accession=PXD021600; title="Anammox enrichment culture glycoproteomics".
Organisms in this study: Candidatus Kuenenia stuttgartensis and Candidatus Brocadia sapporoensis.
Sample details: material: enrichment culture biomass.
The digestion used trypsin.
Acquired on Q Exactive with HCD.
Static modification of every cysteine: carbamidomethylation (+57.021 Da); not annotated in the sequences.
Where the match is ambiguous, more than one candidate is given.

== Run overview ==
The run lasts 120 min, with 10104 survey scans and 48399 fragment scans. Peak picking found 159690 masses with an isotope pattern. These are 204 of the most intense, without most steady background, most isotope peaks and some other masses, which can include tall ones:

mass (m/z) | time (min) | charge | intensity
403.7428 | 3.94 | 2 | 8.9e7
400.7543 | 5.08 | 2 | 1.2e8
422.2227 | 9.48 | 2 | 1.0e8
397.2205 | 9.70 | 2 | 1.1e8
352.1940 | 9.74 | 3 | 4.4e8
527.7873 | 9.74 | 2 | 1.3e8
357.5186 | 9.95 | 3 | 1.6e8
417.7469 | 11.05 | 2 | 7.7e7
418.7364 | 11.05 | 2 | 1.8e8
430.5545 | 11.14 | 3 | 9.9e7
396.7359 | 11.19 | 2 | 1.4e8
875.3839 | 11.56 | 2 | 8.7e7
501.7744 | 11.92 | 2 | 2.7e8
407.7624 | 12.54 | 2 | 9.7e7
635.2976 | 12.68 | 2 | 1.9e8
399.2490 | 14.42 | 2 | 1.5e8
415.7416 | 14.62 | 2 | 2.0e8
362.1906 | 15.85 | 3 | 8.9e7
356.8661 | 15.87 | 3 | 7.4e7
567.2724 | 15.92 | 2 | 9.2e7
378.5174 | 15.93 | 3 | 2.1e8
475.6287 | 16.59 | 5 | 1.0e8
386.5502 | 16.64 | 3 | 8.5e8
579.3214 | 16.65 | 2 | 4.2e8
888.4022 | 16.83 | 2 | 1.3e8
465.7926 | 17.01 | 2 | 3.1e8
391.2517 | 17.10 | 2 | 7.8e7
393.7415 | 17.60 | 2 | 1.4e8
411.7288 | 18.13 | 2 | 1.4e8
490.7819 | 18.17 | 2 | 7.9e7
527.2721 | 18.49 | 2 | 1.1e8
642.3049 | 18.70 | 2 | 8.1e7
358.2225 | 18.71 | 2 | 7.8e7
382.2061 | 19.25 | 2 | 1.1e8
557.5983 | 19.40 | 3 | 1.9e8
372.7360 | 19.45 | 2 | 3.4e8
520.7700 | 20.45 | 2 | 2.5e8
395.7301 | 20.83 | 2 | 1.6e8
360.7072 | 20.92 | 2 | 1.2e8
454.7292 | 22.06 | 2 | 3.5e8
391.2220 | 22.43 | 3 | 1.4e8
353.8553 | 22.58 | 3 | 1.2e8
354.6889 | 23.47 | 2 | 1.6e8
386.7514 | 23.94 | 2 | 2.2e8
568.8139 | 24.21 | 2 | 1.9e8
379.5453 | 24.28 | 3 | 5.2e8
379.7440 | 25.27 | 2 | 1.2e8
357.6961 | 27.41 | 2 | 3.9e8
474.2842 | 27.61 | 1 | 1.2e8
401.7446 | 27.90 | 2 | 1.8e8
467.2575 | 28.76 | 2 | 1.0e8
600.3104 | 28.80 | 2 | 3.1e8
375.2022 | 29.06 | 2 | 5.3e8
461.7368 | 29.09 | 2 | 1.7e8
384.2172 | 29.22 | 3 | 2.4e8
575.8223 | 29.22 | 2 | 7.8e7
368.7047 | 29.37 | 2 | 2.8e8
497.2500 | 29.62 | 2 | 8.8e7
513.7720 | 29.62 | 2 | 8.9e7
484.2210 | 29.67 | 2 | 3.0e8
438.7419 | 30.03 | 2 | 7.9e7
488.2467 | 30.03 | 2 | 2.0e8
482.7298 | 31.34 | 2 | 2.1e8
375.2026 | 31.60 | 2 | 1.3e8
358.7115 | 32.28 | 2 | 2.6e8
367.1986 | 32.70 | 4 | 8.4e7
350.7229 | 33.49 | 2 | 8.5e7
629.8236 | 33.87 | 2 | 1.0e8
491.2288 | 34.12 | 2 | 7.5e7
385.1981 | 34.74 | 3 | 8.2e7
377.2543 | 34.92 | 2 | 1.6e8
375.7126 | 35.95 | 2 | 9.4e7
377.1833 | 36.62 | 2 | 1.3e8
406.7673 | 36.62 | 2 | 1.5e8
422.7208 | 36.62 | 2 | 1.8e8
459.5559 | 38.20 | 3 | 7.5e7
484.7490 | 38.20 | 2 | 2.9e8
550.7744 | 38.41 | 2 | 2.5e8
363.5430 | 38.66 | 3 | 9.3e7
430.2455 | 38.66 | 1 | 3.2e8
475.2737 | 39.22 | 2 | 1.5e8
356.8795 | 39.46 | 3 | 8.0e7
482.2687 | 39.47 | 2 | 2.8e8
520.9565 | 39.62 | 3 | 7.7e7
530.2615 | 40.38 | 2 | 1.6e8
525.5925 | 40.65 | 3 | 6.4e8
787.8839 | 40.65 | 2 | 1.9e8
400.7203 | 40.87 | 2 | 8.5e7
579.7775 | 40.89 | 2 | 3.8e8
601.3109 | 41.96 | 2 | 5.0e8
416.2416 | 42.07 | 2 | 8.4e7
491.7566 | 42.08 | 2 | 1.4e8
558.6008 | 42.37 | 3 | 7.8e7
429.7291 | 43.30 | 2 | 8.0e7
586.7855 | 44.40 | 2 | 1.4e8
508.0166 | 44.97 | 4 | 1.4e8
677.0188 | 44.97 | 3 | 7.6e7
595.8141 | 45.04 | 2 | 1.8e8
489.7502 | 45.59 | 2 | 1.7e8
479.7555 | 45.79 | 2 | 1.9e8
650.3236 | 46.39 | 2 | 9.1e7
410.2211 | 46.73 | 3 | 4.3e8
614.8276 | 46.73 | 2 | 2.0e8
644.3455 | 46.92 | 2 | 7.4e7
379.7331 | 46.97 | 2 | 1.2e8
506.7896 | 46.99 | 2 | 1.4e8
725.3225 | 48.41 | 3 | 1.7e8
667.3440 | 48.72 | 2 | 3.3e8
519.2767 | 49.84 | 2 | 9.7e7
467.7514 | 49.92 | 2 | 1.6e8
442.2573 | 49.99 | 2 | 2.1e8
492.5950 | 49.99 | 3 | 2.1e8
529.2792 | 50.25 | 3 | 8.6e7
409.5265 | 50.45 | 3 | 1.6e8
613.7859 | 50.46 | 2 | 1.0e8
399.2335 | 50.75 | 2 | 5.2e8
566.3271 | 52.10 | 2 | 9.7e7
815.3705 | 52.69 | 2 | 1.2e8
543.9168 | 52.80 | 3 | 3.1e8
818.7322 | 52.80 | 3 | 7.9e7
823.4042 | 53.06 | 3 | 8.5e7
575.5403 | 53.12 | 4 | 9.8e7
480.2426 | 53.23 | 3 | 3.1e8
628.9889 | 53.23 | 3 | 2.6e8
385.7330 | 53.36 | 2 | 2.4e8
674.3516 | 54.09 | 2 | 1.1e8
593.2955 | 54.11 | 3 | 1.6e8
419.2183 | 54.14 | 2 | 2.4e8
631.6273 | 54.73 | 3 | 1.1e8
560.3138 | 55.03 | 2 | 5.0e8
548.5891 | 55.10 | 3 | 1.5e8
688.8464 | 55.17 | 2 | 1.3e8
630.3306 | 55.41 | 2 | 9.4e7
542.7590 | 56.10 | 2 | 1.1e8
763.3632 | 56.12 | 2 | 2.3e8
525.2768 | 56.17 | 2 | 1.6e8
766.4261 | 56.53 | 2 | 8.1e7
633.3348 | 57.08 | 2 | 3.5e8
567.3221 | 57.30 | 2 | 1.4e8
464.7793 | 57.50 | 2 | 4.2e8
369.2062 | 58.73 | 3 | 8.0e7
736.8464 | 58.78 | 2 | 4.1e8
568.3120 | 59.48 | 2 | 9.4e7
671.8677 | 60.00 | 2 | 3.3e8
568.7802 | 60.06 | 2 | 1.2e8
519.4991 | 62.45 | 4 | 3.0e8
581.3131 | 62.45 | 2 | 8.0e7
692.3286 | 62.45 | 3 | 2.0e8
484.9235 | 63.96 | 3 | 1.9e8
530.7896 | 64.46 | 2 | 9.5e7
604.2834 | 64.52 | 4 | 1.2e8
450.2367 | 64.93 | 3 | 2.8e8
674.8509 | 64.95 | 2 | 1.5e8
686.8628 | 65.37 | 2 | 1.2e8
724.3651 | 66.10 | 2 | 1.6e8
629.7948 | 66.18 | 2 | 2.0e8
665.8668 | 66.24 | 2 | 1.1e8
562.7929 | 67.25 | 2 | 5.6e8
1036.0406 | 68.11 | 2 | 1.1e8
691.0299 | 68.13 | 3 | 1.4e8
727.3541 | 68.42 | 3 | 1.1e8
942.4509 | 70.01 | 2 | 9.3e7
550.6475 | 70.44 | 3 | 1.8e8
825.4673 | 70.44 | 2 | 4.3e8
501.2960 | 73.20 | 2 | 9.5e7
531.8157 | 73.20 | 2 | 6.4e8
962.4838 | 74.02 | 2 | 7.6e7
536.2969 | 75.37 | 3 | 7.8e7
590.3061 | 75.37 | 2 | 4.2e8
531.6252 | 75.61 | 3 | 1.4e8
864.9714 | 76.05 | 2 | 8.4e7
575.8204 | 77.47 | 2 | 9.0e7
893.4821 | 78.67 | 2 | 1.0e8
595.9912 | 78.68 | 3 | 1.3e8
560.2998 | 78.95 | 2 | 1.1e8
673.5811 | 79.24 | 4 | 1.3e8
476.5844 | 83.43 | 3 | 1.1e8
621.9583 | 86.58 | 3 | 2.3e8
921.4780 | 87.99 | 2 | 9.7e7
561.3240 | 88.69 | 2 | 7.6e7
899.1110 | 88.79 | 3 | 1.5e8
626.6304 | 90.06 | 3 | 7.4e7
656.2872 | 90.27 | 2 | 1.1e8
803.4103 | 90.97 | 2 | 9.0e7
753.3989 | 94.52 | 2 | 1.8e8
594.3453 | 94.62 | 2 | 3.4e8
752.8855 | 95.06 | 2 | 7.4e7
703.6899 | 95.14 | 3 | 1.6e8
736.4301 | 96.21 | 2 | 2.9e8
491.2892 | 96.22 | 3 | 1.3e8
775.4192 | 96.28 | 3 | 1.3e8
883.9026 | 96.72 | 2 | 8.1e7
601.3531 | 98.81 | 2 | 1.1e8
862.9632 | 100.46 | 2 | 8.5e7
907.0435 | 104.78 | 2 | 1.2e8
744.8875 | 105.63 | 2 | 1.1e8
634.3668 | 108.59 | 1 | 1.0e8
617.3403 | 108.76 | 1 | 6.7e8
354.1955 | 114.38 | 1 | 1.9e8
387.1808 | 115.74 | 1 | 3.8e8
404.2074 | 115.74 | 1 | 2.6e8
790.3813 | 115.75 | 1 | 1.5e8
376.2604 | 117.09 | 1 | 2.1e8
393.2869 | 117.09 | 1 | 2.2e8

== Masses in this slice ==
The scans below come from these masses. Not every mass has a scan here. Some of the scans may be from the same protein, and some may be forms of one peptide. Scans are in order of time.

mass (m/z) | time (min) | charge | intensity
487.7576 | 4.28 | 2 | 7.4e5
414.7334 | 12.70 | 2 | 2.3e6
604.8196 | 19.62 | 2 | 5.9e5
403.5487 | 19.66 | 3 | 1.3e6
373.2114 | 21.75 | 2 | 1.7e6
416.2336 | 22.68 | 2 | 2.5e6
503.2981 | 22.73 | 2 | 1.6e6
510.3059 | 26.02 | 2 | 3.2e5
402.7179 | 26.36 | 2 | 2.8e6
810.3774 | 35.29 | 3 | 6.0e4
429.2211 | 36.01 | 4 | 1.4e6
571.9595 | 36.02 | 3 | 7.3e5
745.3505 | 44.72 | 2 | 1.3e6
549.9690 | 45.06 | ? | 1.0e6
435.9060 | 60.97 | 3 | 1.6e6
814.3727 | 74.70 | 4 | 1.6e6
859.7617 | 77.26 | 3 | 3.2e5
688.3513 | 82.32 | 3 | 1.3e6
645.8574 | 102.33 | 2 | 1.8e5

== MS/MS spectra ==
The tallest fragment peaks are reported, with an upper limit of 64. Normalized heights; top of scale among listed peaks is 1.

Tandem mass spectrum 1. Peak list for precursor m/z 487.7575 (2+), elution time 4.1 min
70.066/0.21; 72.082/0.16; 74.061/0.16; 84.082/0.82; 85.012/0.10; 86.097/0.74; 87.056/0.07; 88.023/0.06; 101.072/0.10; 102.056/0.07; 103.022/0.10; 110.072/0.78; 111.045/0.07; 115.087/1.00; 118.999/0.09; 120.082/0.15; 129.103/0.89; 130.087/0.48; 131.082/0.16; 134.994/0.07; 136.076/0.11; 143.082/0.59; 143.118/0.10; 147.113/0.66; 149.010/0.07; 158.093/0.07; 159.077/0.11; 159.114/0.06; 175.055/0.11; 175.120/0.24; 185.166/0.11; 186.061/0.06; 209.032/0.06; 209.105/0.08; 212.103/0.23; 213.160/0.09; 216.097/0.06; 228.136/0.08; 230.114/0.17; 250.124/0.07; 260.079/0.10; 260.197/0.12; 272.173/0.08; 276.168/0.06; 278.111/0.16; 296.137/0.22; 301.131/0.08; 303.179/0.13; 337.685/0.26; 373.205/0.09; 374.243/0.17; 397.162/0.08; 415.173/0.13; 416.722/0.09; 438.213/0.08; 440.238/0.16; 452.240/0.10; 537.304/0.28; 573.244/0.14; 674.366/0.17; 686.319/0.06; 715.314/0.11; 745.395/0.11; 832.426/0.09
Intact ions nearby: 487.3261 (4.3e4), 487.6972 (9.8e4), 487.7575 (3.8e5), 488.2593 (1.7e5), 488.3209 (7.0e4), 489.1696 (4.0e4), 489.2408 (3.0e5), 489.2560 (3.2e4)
Fragment ions:
147.113: y1 +K
260.197: y2 +I
374.243: y3 +N
537.304: y4 +Y
674.366: y5 +H
337.685: y5^2
745.395: y6 +A
373.205: y6^2
832.426: y7 +S
416.722: y7^2
452.240: y8^2 +A
143.082: b2 +AA
230.114: b3 +S
438.213: b5 +AH
715.314: b7 +YN
129.103: y1-H2O
130.087: y1-NH3
212.103: b3-H2O
115.087: a2
131.082: int(AS-CO)
159.077: int(AS)
209.105: int(AH)
228.136: int(NI)
296.137: int(SAH)
301.131: int(HY)
415.173: int(HYN)
84.082: immonium K-NH3
86.097: immonium L/I
87.056: immonium N
110.072: immonium H
136.076: immonium Y
Hits:
- AASAHYNIK | 99%

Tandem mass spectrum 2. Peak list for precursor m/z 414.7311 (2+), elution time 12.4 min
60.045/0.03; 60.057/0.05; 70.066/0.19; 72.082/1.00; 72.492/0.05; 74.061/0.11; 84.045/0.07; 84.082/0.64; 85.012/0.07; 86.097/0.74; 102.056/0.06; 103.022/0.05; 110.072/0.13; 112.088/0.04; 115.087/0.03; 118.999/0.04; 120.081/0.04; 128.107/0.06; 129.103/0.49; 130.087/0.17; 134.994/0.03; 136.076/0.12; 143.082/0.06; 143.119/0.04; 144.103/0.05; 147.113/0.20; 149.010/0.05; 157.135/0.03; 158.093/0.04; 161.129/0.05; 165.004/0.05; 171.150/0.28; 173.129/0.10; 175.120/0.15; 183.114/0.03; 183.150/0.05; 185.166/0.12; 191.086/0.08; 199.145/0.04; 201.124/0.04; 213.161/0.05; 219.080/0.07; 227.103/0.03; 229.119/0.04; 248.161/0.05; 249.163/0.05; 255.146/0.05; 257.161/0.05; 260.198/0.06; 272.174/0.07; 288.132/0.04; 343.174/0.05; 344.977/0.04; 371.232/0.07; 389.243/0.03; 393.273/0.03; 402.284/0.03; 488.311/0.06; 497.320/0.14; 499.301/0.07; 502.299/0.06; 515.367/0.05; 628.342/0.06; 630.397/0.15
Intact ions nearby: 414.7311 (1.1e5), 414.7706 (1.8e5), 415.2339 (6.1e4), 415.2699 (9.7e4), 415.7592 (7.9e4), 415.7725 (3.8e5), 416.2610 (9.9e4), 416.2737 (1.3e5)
Fragment ions:
175.120: y1 +R
272.174: y2 +P
499.301: y4 +IN
628.342: y5 +E
201.124: b2 +VT
158.093: y1-NH3
255.146: y2-NH3
183.114: b2-H2O
173.129: a2
70.066: immonium P
72.082: immonium V
74.061: immonium T
84.045: immonium E-H2O
86.097: immonium L/I
102.056: immonium E
112.088: immonium R-NH3
Hits:
- VTEINPR | 35%
- another sequence or form | 65%

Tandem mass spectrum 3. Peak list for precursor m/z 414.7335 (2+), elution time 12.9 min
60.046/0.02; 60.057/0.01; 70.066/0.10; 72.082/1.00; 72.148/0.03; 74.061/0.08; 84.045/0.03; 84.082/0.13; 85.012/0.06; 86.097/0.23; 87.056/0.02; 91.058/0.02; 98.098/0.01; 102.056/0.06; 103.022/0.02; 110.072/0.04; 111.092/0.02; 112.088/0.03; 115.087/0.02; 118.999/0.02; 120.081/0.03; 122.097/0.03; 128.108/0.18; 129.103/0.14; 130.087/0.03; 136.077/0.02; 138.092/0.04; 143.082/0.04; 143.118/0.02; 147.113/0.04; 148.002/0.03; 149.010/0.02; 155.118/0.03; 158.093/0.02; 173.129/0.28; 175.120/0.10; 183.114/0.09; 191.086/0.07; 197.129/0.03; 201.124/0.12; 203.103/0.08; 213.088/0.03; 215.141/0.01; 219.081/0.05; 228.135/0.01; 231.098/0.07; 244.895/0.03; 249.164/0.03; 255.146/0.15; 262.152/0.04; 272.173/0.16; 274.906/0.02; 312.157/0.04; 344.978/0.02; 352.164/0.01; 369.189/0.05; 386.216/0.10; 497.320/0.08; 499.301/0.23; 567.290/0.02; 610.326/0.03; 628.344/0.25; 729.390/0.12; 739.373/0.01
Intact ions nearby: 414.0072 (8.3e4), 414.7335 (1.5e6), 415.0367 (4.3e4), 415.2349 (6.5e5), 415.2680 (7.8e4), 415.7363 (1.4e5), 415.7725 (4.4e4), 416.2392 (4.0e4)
Fragment ions:
175.120: y1 +R
272.173: y2 +P
386.216: y3 +N
499.301: y4 +I
628.344: y5 +E
729.390: y6 +T
201.124: b2 +VT
158.093: y1-NH3
255.146: y2-NH3
369.189: y3-NH3
183.114: b2-H2O
312.157: b3-H2O
173.129: a2
203.103: int(TE-CO)
213.088: int(TE-H2O)
228.135: int(IN)
231.098: int(TE)
70.066: immonium P
72.082: immonium V
74.061: immonium T
84.045: immonium E-H2O
86.097: immonium L/I
87.056: immonium N
102.056: immonium E
112.088: immonium R-NH3
Hits:
- VTEINPR | 98%

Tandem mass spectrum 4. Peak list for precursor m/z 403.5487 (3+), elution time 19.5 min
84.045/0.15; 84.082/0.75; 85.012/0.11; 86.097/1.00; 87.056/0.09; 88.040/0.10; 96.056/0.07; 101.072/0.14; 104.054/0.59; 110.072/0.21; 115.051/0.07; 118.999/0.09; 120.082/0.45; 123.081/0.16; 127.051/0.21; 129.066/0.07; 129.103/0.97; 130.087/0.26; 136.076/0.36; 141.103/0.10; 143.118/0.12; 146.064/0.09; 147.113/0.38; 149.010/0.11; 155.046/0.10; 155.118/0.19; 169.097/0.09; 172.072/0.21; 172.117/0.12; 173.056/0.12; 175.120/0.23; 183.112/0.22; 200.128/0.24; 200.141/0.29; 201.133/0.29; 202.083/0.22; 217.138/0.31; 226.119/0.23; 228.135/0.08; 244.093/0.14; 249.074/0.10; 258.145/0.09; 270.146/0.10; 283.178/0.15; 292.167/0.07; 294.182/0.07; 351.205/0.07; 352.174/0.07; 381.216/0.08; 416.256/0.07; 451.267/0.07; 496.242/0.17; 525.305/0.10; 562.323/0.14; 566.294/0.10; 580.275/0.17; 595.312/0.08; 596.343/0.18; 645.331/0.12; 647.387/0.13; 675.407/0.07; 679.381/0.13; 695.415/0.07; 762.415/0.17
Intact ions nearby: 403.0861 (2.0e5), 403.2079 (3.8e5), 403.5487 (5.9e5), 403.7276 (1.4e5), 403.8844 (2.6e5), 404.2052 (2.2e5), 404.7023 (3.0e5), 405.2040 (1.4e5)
Fragment ions:
147.113: y1 +K
525.305: y4 +SYK
596.343: y5 +A
695.415: y6 +V
172.072: b2 +GN
129.103: y1-H2O
130.087: y1-NH3
155.046: b2-NH3
84.082: immonium K-NH3
87.056: immonium N
88.040: immonium D
136.076: immonium Y
Hits:
- GNVDGAVASYKK | 90%

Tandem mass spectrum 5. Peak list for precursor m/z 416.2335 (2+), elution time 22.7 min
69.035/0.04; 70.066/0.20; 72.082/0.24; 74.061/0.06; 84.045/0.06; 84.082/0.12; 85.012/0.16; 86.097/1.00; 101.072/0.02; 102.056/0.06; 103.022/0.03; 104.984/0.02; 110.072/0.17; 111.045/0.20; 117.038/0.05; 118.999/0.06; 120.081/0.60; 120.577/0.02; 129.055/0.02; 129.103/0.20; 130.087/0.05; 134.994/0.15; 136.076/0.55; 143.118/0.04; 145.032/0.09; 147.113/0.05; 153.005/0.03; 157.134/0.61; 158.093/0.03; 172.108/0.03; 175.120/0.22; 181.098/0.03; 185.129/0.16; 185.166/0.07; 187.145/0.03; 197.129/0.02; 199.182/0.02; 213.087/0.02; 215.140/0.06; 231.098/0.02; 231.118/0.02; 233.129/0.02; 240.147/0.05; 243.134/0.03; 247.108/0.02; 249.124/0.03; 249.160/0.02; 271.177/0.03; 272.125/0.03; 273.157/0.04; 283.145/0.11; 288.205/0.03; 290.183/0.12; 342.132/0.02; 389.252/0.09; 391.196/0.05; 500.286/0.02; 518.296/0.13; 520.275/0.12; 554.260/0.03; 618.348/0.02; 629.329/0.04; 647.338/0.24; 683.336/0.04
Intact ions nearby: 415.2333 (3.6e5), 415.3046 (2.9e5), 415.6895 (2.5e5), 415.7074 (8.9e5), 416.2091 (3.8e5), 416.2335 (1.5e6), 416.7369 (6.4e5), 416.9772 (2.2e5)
Fragment ions:
175.120: y1 +R
288.205: y2 +I
389.252: y3 +T
518.296: y4 +E
647.338: y5 +E
185.129: b2 +AL
158.093: y1-NH3
271.177: y2-NH3
500.286: y4-H2O
629.329: y5-H2O
157.134: a2
74.061: immonium T
84.045: immonium E-H2O
86.097: immonium L/I
102.056: immonium E
Hits:
- ALEETIR | 90%

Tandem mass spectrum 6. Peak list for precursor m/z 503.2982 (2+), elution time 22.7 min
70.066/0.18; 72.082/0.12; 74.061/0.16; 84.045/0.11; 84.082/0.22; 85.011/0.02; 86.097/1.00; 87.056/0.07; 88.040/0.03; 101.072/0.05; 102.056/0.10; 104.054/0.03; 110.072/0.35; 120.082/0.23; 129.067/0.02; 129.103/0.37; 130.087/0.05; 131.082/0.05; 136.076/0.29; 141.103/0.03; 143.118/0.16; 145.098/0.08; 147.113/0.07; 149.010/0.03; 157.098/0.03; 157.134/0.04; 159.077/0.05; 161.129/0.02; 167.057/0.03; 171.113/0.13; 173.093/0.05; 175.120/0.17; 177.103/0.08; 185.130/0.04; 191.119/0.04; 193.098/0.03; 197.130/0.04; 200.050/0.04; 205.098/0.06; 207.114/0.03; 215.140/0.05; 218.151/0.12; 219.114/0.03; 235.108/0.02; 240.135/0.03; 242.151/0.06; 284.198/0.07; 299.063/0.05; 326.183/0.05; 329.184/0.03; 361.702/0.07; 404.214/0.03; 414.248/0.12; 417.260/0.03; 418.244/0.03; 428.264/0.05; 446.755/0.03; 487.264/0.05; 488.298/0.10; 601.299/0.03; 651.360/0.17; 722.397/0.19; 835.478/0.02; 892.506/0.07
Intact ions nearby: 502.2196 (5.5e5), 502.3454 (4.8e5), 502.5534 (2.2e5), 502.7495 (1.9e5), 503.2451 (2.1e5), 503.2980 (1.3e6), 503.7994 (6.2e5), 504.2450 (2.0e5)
Fragment ions:
175.120: y1 +R
417.260: y3 +NK
488.298: y4 +A
651.360: y5 +Y
326.183: y5^2
722.397: y6 +A
361.702: y6^2
835.478: y7 +L
418.244: y7^2
892.506: y8 +G
446.755: y8^2
171.113: b2 +LG
284.198: b3 +L
143.118: a2
157.134: int(LA-CO)
185.130: int(LA)
207.114: int(AY-CO)
235.108: int(AY)
242.151: int(GLA)
84.082: immonium K-NH3
86.097: immonium L/I
87.056: immonium N
136.076: immonium Y
Hits:
- LGLAYANKR | 99%

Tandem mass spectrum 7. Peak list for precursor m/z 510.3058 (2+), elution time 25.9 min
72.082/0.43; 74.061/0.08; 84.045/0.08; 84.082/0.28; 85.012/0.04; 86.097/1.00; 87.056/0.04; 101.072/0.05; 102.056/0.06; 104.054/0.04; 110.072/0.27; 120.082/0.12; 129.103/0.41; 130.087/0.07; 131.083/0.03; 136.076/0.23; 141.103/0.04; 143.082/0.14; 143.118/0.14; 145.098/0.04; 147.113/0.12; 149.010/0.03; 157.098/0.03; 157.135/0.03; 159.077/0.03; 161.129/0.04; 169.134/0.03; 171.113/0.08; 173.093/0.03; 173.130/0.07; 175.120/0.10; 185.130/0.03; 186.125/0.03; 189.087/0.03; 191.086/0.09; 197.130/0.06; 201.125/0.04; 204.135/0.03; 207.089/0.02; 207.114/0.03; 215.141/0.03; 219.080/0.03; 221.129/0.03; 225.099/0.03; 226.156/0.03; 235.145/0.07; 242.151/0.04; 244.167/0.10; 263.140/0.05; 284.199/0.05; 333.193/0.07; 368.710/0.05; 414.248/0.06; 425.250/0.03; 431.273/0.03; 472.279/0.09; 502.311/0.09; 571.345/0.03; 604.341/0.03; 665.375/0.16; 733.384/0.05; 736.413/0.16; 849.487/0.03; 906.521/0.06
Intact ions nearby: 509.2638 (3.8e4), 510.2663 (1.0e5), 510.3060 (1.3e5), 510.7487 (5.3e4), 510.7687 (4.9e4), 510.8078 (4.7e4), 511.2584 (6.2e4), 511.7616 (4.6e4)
Relative to scan 6, this peptide measures about 14.02 Da heavier. Recurring here: that scan's b2, b3 and y1. Moved by the same mass, divided by the ion's charge: scan 6's y3 to 431.273, y4 to 502.311, y5 to 665.375, y5^2 to 333.193, y6 to 736.413.
Fragment ions:
175.120: y1 +R
431.273: y3 +NK(me)
502.311: y4 +A
665.375: y5 +Y
333.193: y5^2
736.413: y6 +A
368.710: y6^2
849.487: y7 +L
425.250: y7^2
906.521: y8 +G
171.113: b2 +LG
284.199: b3 +L
414.248: y3-NH3
143.118: a2
242.151: int(GLA)
86.097: immonium L/I
87.056: immonium N
136.076: immonium Y
Hits:
- LGLAYANK(me)R | 85%
- another sequence or form | 15%

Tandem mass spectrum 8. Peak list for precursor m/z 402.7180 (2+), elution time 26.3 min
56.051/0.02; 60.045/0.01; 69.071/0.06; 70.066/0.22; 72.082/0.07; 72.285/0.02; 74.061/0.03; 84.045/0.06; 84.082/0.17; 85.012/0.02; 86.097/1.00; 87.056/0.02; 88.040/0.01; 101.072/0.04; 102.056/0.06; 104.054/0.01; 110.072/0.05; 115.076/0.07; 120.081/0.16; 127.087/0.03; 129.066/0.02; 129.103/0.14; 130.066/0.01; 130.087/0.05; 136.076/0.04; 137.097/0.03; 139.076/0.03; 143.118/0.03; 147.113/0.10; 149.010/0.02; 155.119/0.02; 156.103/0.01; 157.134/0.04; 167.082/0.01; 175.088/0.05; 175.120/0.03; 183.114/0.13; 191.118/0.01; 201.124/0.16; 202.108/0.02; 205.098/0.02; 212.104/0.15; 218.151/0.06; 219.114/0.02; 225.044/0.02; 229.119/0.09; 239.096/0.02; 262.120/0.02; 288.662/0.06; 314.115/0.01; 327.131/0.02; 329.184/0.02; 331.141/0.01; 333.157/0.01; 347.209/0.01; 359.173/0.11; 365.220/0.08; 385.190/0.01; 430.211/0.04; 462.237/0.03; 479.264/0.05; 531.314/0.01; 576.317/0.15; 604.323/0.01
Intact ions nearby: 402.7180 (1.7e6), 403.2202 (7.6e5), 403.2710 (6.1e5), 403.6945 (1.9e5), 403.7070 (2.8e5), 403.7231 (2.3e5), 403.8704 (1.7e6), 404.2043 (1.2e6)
Fragment ions:
147.113: y1 +K
218.151: y2 +A
365.220: y3 +F
479.264: y4 +N
576.317: y5 +P
288.662: y5^2
229.119: b2 +ID
129.103: y1-H2O
130.087: y1-NH3
347.209: y3-H2O
462.237: y4-NH3
201.124: a2
191.118: int(FA-CO)
212.104: int(PN)
219.114: int(FA)
262.120: int(NF)
327.131: int(DPN)
333.157: int(NFA)
359.173: int(PNF)
430.211: int(PNFA)
70.066: immonium P
84.082: immonium K-NH3
86.097: immonium L/I
87.056: immonium N
88.040: immonium D
120.081: immonium F
Hits:
- IDPNFAK | 98%

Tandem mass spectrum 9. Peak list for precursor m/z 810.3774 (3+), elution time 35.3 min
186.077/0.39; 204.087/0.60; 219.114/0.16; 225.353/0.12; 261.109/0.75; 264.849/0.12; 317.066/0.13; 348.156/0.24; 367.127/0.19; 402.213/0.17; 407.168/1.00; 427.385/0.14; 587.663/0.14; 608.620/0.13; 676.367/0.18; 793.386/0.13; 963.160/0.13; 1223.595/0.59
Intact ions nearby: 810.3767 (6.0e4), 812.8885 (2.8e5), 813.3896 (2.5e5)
Fragment ions: -
Hits: unidentified

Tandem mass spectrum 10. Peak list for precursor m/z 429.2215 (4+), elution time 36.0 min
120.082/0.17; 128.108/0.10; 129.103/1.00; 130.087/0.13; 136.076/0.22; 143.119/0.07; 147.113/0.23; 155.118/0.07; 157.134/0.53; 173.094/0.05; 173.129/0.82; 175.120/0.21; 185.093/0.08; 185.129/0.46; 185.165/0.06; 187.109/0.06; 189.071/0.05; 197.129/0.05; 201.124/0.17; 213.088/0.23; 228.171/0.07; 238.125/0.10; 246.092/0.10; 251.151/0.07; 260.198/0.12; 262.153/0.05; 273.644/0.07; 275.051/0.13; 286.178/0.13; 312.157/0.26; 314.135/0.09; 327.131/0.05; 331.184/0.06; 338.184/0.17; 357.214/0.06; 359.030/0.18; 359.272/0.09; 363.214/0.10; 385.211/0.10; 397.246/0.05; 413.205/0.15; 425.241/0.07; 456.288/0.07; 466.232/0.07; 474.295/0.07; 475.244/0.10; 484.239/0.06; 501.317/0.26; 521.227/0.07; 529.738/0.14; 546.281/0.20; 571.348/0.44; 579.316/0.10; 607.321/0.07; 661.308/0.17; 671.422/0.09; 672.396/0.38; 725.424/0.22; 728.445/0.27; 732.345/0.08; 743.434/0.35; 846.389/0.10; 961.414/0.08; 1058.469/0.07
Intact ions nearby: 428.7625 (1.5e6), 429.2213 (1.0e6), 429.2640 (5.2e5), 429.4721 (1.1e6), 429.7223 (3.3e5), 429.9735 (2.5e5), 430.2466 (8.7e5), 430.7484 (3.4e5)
Fragment ions:
175.120: y1 +R
338.184: y2 +Y
475.244: y3 +H
238.125: y3^2
546.281: y4 +A
273.644: y4^2
661.308: y5 +D
732.345: y6 +A
846.389: y7 +N
961.414: y8 +D
1058.469: y9 +P
529.738: y9^2
201.124: b2 +TV
521.227: y9-NH3^2
173.129: a2
327.131: int(PDN)
357.214: int(KLD)
136.076: immonium Y
Hits:
- TVVKLDPDNADAHYR | 99%
Probably mixed in: IATPDVIK, 2+, precursor 428.76. Ions: y1 147.113, b2 185.129, y2 260.198, b3 286.178, y4 474.295, y5 571.348, y6 672.396, y7 743.434

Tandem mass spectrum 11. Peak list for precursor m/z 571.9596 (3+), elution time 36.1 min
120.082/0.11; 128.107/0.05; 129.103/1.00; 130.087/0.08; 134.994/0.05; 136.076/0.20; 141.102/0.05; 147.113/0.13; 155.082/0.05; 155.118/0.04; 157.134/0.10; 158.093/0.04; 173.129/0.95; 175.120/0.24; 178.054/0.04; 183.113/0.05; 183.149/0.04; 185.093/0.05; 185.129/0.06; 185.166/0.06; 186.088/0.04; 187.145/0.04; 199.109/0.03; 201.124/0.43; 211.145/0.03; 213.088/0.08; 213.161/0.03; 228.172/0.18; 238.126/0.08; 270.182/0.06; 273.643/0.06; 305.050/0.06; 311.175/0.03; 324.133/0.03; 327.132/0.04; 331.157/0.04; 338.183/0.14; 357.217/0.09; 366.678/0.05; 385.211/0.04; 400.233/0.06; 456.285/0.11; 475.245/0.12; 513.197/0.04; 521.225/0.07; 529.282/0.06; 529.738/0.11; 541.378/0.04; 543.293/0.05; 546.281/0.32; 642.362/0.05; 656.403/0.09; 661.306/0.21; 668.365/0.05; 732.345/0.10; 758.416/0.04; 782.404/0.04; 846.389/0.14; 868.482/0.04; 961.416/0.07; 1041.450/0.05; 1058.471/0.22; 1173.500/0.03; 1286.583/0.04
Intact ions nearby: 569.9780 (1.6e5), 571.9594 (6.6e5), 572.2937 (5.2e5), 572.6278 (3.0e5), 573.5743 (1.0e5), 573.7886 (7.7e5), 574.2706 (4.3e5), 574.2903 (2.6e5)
The same neutral mass as scan 10, at another charge and at about the same time. Shared peaks include that scan's y4, y4^2, y5, y6, y7, y8, y9 and y9^2.
Fragment ions:
175.120: y1 +R
338.183: y2 +Y
475.245: y3 +H
238.126: y3^2
546.281: y4 +A
273.643: y4^2
661.306: y5 +D
331.157: y5^2
732.345: y6 +A
366.678: y6^2
846.389: y7 +N
961.416: y8 +D
1058.471: y9 +P
529.738: y9^2
1173.500: y10 +D
1286.583: y11 +L
201.124: b2 +TV
541.378: b5 +VKL
656.403: b6 +D
868.482: b8 +PD
158.093: y1-NH3
1041.450: y9-NH3
521.225: y9-NH3^2
183.113: b2-H2O
173.129: a2
185.093: int(DP-CO)
186.088: int(NA)
213.088: int(DP)
228.172: int(VK)
324.133: int(DAH)
327.132: int(PDN)
357.217: int(KLD)
456.285: int(VKLD)
513.197: int(PDNAD)
136.076: immonium Y
Hits:
- TVVKLDPDNADAHYR | 99%

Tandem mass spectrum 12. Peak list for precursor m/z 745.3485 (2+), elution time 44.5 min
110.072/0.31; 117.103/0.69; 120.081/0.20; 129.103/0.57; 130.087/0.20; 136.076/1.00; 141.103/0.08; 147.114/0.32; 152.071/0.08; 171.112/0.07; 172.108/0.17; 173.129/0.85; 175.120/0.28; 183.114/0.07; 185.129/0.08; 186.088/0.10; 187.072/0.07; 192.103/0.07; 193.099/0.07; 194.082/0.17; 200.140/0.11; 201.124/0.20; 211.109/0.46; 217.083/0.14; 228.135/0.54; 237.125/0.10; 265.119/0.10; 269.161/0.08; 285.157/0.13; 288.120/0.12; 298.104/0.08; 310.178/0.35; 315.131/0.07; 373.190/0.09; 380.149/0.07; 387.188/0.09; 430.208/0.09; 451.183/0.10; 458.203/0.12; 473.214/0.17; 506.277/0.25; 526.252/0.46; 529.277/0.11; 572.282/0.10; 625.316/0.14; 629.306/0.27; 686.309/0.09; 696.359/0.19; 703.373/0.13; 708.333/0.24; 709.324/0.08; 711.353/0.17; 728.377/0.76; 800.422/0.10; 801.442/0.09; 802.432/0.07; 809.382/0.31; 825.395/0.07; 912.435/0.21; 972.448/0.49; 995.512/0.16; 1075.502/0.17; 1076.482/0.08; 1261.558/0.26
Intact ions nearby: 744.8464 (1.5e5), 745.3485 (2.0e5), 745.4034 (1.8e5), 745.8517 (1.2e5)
Fragment ions:
147.114: y1 +K
310.178: y2 +Y
526.252: y4 +SE
625.316: y5 +V
696.359: y6 +A
825.395: y7 +E
912.435: y8 +S
1075.502: y9 +Y
1261.558: y11 +GE
228.135: b2 +VQ
285.157: b3 +G
129.103: y1-H2O
130.087: y1-NH3
686.309: y12-H2O^2
211.109: b2-NH3
200.140: a2
288.120: int(SEA)
315.131: int(QGE)
380.149: int(EYS)
387.188: int(SEAV)
451.183: int(YSEA)
136.076: immonium Y
Hits:
- VQGEYSEAVSEYK isolated at M+1 | 99%

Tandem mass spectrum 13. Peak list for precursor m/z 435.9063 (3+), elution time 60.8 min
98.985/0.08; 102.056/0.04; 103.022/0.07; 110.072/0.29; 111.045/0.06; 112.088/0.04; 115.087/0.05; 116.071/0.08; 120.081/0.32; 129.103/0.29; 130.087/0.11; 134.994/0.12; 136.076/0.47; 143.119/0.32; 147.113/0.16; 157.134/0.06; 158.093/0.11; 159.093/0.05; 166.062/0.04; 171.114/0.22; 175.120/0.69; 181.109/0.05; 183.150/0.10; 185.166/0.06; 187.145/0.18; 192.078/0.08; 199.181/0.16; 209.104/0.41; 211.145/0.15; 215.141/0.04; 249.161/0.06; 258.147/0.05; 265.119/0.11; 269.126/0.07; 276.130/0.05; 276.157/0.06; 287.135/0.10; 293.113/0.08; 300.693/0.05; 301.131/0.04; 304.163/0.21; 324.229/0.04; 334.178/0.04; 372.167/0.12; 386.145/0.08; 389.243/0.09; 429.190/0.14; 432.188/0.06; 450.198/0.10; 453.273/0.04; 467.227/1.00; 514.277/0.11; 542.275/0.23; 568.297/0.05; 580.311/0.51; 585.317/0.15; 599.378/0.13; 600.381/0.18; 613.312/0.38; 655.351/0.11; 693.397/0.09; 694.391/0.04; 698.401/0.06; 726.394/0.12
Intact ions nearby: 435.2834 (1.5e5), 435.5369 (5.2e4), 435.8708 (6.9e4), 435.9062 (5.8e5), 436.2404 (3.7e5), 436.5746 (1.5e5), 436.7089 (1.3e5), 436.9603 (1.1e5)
Fragment ions:
175.120: y1 +R
304.163: y2 +E
467.227: y3 +Y
580.311: y4 +I
693.397: y5 +L
209.104: b2 +AH
372.167: b3 +Y
429.190: b4 +G
542.275: b5 +L
613.312: b6 +A
726.394: b7 +L
158.093: y1-NH3
287.135: y2-NH3
450.198: y3-NH3
181.109: a2
514.277: a5
585.317: a6
698.401: a7
143.119: int(GL-CO)
171.114: int(GL)
265.119: int(YE-CO)
293.113: int(YE)
301.131: int(HY)
334.178: int(YGL)
102.056: immonium E
110.072: immonium H
112.088: immonium R-NH3
136.076: immonium Y
Hits:
- AHYGLALIYER | 99%

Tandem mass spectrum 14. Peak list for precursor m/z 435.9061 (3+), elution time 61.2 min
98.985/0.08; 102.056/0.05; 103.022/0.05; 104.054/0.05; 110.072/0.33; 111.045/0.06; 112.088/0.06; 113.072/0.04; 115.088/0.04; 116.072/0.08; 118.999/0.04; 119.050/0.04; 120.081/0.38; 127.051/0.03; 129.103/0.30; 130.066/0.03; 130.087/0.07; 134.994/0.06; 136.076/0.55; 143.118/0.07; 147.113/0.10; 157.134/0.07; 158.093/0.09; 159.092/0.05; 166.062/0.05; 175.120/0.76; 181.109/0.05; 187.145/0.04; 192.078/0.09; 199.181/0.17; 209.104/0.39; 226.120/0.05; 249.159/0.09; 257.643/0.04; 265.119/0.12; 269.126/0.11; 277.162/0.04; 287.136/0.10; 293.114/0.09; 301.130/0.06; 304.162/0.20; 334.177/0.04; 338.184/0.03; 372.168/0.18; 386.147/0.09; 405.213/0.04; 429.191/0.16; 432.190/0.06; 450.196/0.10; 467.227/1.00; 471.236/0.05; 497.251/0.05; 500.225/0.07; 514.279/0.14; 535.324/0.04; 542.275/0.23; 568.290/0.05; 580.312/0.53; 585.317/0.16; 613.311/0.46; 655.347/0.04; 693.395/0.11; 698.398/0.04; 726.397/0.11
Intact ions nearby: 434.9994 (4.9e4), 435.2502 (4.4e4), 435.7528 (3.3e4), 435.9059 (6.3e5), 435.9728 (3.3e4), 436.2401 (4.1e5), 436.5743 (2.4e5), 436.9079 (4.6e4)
The same precursor as scan 13 and at about the same time. Recurring here: that scan's b5, b6, b7, y1, y2, y3, y4 and y5.
Fragment ions:
175.120: y1 +R
304.162: y2 +E
467.227: y3 +Y
580.312: y4 +I
693.395: y5 +L
209.104: b2 +AH
372.168: b3 +Y
429.191: b4 +G
542.275: b5 +L
613.311: b6 +A
726.397: b7 +L
158.093: y1-NH3
287.136: y2-NH3
450.196: y3-NH3
181.109: a2
514.279: a5
585.317: a6
698.398: a7
265.119: int(YE-CO)
293.114: int(YE)
301.130: int(HY)
334.177: int(YGL)
405.213: int(YGLA)
471.236: int(HYGL)
102.056: immonium E
110.072: immonium H
112.088: immonium R-NH3
136.076: immonium Y
Hits:
- AHYGLALIYER | 99%

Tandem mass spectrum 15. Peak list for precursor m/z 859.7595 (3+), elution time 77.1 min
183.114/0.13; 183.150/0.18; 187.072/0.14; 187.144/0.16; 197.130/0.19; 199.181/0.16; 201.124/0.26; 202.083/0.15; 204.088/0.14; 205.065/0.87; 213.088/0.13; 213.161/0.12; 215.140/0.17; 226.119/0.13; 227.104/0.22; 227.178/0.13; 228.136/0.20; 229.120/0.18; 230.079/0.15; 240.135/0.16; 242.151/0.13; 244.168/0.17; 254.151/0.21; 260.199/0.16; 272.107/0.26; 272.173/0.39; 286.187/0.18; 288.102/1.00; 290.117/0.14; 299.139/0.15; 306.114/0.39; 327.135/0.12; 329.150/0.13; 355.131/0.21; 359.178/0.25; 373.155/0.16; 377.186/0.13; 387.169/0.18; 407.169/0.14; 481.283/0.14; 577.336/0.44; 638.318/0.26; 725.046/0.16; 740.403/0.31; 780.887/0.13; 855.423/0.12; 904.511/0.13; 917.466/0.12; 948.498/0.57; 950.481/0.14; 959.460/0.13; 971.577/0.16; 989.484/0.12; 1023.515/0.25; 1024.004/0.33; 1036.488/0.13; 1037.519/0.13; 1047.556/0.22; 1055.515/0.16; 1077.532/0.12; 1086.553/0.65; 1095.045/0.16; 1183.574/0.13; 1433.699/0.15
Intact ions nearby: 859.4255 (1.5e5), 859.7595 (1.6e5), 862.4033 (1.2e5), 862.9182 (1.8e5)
Fragment ions: -
Hits: none found

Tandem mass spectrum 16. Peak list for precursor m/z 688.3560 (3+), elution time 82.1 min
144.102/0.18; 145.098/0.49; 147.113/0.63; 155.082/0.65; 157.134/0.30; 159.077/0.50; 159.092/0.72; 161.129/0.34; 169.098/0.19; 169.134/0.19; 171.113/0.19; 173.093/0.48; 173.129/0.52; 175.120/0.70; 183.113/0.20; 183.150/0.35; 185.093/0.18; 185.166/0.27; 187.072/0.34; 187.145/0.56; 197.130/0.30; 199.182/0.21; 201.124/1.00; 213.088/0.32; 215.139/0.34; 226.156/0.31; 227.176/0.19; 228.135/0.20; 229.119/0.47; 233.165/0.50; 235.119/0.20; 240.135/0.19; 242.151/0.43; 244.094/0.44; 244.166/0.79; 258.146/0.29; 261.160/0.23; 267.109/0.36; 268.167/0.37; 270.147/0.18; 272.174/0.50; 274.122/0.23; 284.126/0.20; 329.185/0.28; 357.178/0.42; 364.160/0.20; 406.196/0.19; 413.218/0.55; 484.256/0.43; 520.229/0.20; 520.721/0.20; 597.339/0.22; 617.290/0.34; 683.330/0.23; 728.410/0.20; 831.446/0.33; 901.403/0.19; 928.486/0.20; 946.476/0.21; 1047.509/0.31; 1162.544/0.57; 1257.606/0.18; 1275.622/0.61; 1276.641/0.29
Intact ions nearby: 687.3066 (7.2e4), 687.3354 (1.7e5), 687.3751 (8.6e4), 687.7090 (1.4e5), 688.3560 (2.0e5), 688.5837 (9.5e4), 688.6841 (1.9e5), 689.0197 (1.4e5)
Fragment ions:
147.113: y1 +K
413.218: y3 +HE
484.256: y4 +A
597.339: y5 +L
831.446: y7 +SF
946.476: y8 +D
1047.509: y9 +T
1162.544: y10 +D
1275.622: y11 +L
173.093: b2 +AT
258.146: y2-H2O
1257.606: y11-H2O
155.082: b2-H2O
268.167: b3-H2O
145.098: a2
329.185: int(SLQ)
357.178: int(QLD)
Hits:
- ATLSSSLQLDTDSFLAHEK | 90%

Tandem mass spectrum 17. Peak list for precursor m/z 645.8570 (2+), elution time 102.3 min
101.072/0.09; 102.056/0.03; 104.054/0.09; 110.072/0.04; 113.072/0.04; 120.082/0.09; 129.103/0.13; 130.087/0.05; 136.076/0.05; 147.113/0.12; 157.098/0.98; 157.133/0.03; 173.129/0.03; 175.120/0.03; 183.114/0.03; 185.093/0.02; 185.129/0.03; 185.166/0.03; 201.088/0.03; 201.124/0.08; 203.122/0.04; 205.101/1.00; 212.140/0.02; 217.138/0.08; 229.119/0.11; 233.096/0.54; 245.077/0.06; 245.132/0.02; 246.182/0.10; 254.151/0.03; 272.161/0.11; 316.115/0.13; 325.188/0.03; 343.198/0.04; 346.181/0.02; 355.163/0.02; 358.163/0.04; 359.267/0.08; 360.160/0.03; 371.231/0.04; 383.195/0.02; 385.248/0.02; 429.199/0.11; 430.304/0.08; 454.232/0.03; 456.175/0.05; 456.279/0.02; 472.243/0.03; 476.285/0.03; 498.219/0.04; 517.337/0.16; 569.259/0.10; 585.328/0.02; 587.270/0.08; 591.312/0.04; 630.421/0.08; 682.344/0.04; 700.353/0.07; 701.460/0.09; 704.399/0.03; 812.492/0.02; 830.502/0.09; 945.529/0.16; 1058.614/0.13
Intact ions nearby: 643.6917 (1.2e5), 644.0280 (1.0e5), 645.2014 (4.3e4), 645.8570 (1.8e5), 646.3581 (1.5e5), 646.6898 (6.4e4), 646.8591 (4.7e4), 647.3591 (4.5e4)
Fragment ions:
147.113: y1 +K
246.182: y2 +V
359.267: y3 +L
430.304: y4 +A
517.337: y5 +S
630.421: y6 +I
701.460: y7 +A
830.502: y8 +E
945.529: y9 +D
1058.614: y10 +L
233.096: b2 +TM
346.181: b3 +L
129.103: y1-H2O
130.087: y1-NH3
812.492: y8-H2O
205.101: a2
157.133: int(AI-CO)
173.129: int(IS-CO)
183.114: int(IS-H2O)
185.129: int(AI)
201.088: int(EA)
201.124: int(IS)
217.138: int(ML-CO)
229.119: int(LD)
245.077: int(DE)
245.132: int(ML)
254.151: int(AIS-H2O)
272.161: int(AIS)
316.115: int(DEA)
343.198: int(AISA)
358.163: int(LDE)
360.160: int(MLD)
371.231: int(SALV)
385.248: int(ISAL)
429.199: int(LDEA)
102.056: immonium E
104.054: immonium M
Hits:
- TMLDEAISALVK | 99%

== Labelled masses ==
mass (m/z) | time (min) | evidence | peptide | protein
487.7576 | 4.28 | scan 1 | AASAHYNIK | Uncharacterized protein (Q1Q4K3)
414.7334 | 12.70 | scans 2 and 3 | VTEINPR | Uncharacterized protein (Q1Q4K3)
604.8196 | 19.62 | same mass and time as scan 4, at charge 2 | GNVDGAVASYKK | Uncharacterized protein (Q1Q4K3)
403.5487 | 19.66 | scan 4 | GNVDGAVASYKK | Uncharacterized protein (Q1Q4K3)
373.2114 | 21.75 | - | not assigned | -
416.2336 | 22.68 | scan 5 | ALEETIR | Uncharacterized protein (Q1Q4K3)
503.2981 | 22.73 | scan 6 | LGLAYANKR | Uncharacterized protein (Q1Q4K3)
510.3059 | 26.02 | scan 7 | LGLAYANK(me)R | Uncharacterized protein (Q1Q4K3)
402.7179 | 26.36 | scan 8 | IDPNFAK | Uncharacterized protein (Q1Q4K3)
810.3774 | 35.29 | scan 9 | not assigned | -
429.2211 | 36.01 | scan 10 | TVVKLDPDNADAHYR | Uncharacterized protein (Q1Q4K3)
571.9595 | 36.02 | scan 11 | TVVKLDPDNADAHYR | Uncharacterized protein (Q1Q4K3)
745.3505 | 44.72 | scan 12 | VQGEYSEAVSEYK isolated at M+1 | Uncharacterized protein (Q1Q4K3)
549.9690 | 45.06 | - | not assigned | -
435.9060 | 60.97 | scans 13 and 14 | AHYGLALIYER | Uncharacterized protein (Q1Q4K3)
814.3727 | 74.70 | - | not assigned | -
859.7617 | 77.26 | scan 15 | not assigned | -
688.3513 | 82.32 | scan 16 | ATLSSSLQLDTDSFLAHEK | Uncharacterized protein (Q1Q4K3)
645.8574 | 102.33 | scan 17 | TMLDEAISALVK | Uncharacterized protein (Q1Q4K3)

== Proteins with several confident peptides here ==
- Scans 1, 3, 4, 5, 6, 7, 8, 10, 11, 12, 13, 14, 16 and 17: 11 peptides of Uncharacterized protein (kuste4184, Q1Q4K3, Kuenenia stuttgartiensis). These scans cover residues 69-80, 110-128, 135-147, 217-223, 239-250, 284-307, 319-327 and 376-400 of its 423 residues. Scan 2 may belong here too.